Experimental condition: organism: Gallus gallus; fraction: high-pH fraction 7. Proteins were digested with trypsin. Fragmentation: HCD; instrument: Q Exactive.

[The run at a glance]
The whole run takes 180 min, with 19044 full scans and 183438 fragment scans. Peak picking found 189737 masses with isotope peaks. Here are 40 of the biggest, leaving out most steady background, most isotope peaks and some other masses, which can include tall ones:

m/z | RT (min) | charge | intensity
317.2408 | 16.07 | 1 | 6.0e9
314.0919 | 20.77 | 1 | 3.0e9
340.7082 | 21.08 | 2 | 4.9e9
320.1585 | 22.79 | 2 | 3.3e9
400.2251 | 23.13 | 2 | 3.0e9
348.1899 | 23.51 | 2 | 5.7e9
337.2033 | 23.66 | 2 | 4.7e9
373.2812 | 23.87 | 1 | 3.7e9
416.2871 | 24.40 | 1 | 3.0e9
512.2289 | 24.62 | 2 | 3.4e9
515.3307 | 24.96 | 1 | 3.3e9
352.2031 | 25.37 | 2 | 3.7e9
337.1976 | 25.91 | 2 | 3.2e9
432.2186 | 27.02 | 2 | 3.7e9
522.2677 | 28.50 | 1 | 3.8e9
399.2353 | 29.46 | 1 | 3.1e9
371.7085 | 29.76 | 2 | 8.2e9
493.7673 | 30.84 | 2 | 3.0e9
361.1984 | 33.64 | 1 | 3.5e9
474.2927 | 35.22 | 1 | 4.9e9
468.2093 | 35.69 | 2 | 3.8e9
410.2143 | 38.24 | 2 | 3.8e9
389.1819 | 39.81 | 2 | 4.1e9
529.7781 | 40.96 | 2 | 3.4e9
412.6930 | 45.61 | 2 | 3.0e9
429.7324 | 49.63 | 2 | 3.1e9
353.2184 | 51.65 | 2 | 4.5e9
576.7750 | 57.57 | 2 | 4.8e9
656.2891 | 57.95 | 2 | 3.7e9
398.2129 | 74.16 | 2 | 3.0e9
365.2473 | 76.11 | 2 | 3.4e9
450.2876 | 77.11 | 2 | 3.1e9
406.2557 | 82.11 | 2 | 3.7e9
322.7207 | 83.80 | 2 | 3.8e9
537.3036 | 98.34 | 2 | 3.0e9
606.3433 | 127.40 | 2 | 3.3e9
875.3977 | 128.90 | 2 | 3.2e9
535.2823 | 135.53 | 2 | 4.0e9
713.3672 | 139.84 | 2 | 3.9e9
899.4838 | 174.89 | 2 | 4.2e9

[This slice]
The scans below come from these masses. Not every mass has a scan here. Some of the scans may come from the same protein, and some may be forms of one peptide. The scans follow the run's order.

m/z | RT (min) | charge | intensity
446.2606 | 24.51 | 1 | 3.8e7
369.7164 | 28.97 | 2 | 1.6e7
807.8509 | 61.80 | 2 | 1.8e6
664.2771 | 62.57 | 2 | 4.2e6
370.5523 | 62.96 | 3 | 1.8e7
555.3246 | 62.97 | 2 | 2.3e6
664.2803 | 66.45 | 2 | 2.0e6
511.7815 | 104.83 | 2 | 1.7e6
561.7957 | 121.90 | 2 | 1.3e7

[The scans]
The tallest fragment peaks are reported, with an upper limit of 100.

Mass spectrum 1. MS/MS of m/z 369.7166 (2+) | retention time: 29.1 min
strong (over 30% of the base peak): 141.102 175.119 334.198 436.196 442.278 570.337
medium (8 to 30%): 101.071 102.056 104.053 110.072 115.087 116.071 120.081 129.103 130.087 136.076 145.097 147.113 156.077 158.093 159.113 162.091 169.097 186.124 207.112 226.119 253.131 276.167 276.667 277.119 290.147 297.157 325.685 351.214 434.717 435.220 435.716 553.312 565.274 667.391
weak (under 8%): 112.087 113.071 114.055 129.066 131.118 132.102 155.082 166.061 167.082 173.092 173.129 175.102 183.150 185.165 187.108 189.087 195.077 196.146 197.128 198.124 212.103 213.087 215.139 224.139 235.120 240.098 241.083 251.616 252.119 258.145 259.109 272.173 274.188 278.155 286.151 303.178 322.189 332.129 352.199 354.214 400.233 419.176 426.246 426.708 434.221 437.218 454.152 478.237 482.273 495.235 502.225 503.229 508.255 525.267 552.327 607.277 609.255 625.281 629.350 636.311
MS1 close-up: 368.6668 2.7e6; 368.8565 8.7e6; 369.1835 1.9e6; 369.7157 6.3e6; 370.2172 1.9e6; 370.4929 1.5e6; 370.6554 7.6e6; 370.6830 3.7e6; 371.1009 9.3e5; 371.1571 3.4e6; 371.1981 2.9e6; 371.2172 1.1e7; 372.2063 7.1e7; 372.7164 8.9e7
Ranked matches: not identified

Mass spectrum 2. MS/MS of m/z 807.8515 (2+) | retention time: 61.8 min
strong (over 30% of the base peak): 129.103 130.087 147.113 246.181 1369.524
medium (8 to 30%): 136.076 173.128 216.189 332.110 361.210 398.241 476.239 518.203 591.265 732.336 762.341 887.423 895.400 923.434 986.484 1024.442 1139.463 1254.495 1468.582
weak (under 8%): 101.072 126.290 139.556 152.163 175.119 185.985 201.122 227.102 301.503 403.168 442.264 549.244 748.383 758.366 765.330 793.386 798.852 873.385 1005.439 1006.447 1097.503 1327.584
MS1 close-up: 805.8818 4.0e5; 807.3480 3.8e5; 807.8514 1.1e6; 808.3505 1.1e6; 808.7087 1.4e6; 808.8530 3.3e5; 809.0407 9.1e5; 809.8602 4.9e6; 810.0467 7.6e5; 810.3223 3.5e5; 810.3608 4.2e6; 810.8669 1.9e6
Ranked matches:
  MRDDTLYEDDDVK (75%)
  MRDDTIYEDDDVK (25%)
Mass alone cannot separate the I and L versions.
Identified fragments (first sequence): 129.10 y1-H2O, 130.09 y1-NH3, 136.08 Y immonium, 147.11 y1, 246.18 y2, 332.11 int(DDT), 361.21 y3, 476.24 y4, 518.20 b4, 591.27 y5, 732.34 b6, 798.85 prec-H2O++, 895.40 b7, 1024.44 b8, 1097.50 y9, 1139.46 b9, 1254.50 b10, 1369.52 b11, 1468.58 b12

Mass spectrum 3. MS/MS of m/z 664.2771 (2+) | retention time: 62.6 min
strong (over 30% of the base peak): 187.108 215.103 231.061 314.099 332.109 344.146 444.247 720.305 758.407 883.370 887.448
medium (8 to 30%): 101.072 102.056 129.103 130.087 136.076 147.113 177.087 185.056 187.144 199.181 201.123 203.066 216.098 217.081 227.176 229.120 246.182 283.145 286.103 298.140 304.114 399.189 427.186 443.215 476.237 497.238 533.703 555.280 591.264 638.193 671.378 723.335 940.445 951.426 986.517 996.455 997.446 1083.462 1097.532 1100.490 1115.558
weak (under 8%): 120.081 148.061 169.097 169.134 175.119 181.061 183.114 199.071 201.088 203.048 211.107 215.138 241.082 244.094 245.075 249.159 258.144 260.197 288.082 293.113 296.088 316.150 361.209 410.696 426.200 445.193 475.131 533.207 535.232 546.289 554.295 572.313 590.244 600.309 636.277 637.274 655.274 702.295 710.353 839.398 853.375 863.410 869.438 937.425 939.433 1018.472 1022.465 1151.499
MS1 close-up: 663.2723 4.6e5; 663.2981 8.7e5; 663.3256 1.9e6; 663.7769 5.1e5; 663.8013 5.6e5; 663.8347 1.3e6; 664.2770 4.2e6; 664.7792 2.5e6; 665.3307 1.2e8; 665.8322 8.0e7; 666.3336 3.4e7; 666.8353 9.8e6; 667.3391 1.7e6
Ranked matches:
  DDTLYEDDDVK (45%)
  DDTIYEDDDVK (45%)
Mass alone cannot separate the I and L versions.
Identified fragments (first sequence): 102.06 E immonium, 129.10 y1-H2O, 130.09 y1-NH3, 136.08 Y immonium, 147.11 y1, 203.07 a2, 231.06 b2, 246.18 y2, 304.11 a3, 314.10 b3-H2O, 332.11 b3, 361.21 y3, 427.19 b4-H2O, 445.19 b4, 475.13 int(EDDD), 476.24 y4, 590.24 b5-H2O, 591.26 y5, 655.27 prec-H2O++, 702.30 y6-H2O, 720.31 y6, 883.37 y7, 996.46 y8

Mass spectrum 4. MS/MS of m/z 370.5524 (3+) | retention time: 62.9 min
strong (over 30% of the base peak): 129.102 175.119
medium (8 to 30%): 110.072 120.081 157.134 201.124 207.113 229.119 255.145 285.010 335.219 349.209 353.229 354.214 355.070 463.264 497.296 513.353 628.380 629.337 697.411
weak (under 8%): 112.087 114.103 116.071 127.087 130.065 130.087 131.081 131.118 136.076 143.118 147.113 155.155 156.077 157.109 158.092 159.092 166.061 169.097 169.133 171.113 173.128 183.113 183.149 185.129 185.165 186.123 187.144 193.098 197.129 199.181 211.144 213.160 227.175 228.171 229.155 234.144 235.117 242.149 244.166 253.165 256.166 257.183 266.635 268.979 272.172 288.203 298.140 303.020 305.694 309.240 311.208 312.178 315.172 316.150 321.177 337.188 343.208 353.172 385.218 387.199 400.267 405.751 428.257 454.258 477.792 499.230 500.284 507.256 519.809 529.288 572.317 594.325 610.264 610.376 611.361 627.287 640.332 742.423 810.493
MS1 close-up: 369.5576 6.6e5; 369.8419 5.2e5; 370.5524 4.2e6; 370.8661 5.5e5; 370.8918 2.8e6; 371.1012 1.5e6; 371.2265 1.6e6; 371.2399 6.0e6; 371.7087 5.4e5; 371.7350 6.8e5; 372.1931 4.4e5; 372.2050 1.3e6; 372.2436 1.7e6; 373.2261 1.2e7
Ranked matches:
  ALDLSLK(+57.02)HR (90%)
Identified fragments: 110.07 H immonium, 112.09 R-NH3 immonium, 157.11 y1-H2O, 157.13 a2, 158.09 y1-NH3, 175.12 y1, 185.13 b2, 298.14 int(DLS-H2O), 305.69 y4++, 312.18 y2, 316.15 int(DLS), 349.21 y5++, 405.75 y6++, 454.26 y7-H2O++, 463.26 y7++, 497.30 y3, 519.81 y8++, 610.38 y4, 697.41 y5, 810.49 y6

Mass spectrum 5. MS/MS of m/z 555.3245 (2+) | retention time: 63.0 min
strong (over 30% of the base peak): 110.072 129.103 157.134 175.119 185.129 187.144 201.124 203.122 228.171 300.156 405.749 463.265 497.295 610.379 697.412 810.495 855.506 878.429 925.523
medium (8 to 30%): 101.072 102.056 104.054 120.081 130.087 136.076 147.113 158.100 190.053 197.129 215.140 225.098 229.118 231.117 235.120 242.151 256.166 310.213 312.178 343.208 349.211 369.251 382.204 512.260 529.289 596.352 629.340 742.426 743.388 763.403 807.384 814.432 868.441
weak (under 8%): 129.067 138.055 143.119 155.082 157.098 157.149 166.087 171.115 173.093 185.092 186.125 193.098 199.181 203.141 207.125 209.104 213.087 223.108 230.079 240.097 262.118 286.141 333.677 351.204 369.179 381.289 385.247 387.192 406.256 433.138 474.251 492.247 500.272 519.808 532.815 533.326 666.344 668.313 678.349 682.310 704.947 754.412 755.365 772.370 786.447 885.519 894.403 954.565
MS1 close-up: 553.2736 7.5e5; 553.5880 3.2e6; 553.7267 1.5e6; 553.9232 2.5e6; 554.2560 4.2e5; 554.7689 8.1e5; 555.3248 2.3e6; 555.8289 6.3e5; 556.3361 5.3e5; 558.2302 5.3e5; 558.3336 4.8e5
The same neutral mass as scan 4, in a different charge state and at about the same time. Recurring here: scan 4's y3, y4, y5, y5++, y6, y6++, y7++ and y8++.
Ranked matches:
  ALDLSLK(+57.02)HR (75%)
Identified fragments: 110.07 H immonium, 157.13 a2, 175.12 y1, 185.13 b2, 300.16 b3, 312.18 y2, 349.21 y5++, 405.75 y6++, 463.27 y7++, 497.30 y3, 500.27 b5, 519.81 y8++, 610.38 y4, 697.41 y5, 810.50 y6, 925.52 y7

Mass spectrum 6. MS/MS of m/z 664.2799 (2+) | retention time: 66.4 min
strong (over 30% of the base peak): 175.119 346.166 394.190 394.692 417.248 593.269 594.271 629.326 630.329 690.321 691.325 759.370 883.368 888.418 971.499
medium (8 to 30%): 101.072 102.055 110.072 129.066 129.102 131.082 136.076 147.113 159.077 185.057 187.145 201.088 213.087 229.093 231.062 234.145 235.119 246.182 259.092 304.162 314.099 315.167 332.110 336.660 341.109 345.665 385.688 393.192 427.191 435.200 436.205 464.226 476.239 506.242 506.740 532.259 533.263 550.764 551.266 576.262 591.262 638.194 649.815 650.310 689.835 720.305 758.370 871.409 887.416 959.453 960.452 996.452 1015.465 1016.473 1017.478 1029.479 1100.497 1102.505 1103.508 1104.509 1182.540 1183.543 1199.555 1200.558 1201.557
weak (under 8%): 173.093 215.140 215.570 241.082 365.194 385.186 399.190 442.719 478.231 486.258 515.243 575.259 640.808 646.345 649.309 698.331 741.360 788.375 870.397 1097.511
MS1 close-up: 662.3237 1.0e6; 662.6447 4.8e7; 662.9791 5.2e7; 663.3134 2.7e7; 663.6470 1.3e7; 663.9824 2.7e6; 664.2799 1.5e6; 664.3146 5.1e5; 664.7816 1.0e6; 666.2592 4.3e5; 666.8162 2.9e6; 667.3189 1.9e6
Ranked matches:
  DDTLYEDDDVK (50%)
  DDTIYEDDDVK (50%)
Mass alone cannot separate the I and L versions.
Identified fragments (first sequence): 102.06 E immonium, 129.10 y1-H2O, 136.08 Y immonium, 147.11 y1, 231.06 b2, 246.18 y2, 314.10 b3-H2O, 332.11 b3, 476.24 y4, 591.26 y5, 720.31 y6, 883.37 y7, 996.45 y8, 1097.51 y9

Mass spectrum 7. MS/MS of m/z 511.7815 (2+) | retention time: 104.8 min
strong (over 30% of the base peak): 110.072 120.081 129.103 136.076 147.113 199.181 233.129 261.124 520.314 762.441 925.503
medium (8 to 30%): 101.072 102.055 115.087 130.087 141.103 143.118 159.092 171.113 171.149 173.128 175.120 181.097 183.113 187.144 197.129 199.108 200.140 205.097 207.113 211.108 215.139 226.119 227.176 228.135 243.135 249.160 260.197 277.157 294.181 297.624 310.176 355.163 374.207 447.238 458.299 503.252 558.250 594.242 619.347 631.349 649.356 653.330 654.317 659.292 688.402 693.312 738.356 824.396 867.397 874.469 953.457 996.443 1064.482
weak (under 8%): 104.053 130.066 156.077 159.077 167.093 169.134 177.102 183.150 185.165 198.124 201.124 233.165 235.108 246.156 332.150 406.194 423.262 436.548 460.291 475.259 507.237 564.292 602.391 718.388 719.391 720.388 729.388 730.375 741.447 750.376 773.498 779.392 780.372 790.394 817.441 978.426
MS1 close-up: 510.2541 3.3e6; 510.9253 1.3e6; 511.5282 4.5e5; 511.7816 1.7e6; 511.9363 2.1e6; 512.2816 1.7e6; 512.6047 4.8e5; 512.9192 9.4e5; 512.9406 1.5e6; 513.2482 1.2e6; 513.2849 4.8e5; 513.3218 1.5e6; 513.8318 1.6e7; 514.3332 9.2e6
Ranked matches:
  PYLEPYLK (99%)
Identified fragments: 102.06 E immonium, 129.10 y1-H2O, 130.09 y1-NH3, 136.08 Y immonium, 147.11 y1, 233.13 a2, 260.20 y2, 261.12 b2, 374.21 b3, 423.26 y3, 475.26 a4, 503.25 b4, 520.31 y4, 631.35 y5-H2O, 649.36 y5, 762.44 y6, 925.50 y7

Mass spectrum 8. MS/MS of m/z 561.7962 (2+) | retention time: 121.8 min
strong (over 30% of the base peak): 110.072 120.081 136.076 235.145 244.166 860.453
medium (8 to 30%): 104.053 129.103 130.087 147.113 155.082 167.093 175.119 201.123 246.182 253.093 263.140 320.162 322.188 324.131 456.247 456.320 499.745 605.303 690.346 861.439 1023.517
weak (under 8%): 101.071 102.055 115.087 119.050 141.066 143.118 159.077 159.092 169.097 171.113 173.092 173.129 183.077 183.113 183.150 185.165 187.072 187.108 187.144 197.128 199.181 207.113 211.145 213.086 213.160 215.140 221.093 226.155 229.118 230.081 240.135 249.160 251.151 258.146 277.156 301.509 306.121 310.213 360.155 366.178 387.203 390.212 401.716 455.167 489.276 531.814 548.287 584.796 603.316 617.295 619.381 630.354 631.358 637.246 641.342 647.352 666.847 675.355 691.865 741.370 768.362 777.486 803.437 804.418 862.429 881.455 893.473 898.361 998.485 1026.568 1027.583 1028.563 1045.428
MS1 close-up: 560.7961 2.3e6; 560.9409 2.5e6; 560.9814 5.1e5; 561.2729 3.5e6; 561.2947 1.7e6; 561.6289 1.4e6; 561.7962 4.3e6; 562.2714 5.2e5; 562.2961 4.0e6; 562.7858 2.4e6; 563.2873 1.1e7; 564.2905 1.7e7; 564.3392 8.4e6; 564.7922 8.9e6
Ranked matches:
  VYGISFPDPK (99%)
Identified fragments: 120.08 F immonium, 129.10 y1-H2O, 130.09 y1-NH3, 136.08 Y immonium, 143.12 int(GI-CO), 147.11 y1, 171.11 int(GI), 173.13 int(IS-CO), 183.11 int(IS-H2O), 201.12 int(IS), 213.09 int(PD), 221.09 int(YG), 226.16 y2-H2O, 235.15 a2, 240.14 int(GIS-H2O), 244.17 y2, 258.15 int(GIS), 263.14 b2, 320.16 b3, 360.16 int(FPD), 456.25 y4, 603.32 y5, 690.35 y6, 803.44 y7, 860.45 y8, 1023.52 y9
Another precursor seems to contribute: ADLTIGLHGEWVSQR [z=3] - 175.12 y1, 187.07 b2, 390.21 y3, 489.28 y4, 675.36 y5, 998.49 y8

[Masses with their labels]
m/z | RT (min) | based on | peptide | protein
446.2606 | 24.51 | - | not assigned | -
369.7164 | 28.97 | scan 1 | not assigned | -
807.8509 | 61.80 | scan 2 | MRDDTLYEDDDVK (I or L uncertain) | UQCRB
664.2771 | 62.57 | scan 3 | DDTLYEDDDVK (I or L uncertain) | UQCRB
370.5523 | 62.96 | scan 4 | ALDLSLK(+57.02)HR | UQCRB
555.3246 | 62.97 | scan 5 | ALDLSLK(+57.02)HR (uncertain) | UQCRB, if the peptide is right
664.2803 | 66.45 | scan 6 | DDTLYEDDDVK (I or L uncertain) | UQCRB
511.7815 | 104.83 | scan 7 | PYLEPYLK | UQCRB
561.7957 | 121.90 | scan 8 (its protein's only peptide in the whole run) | VYGISFPDPK | ThrRS (rests on one peptide)

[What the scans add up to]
- Scans 2, 3, 4, 6 and 7: 4 peptides of Cytochrome b-c1 complex subunit 7 (UQCRB, A0A8V0YD57). These scans cover residues 68-80, 101-109 and 124-131 of its 146 residues. Scan 5 may belong here too.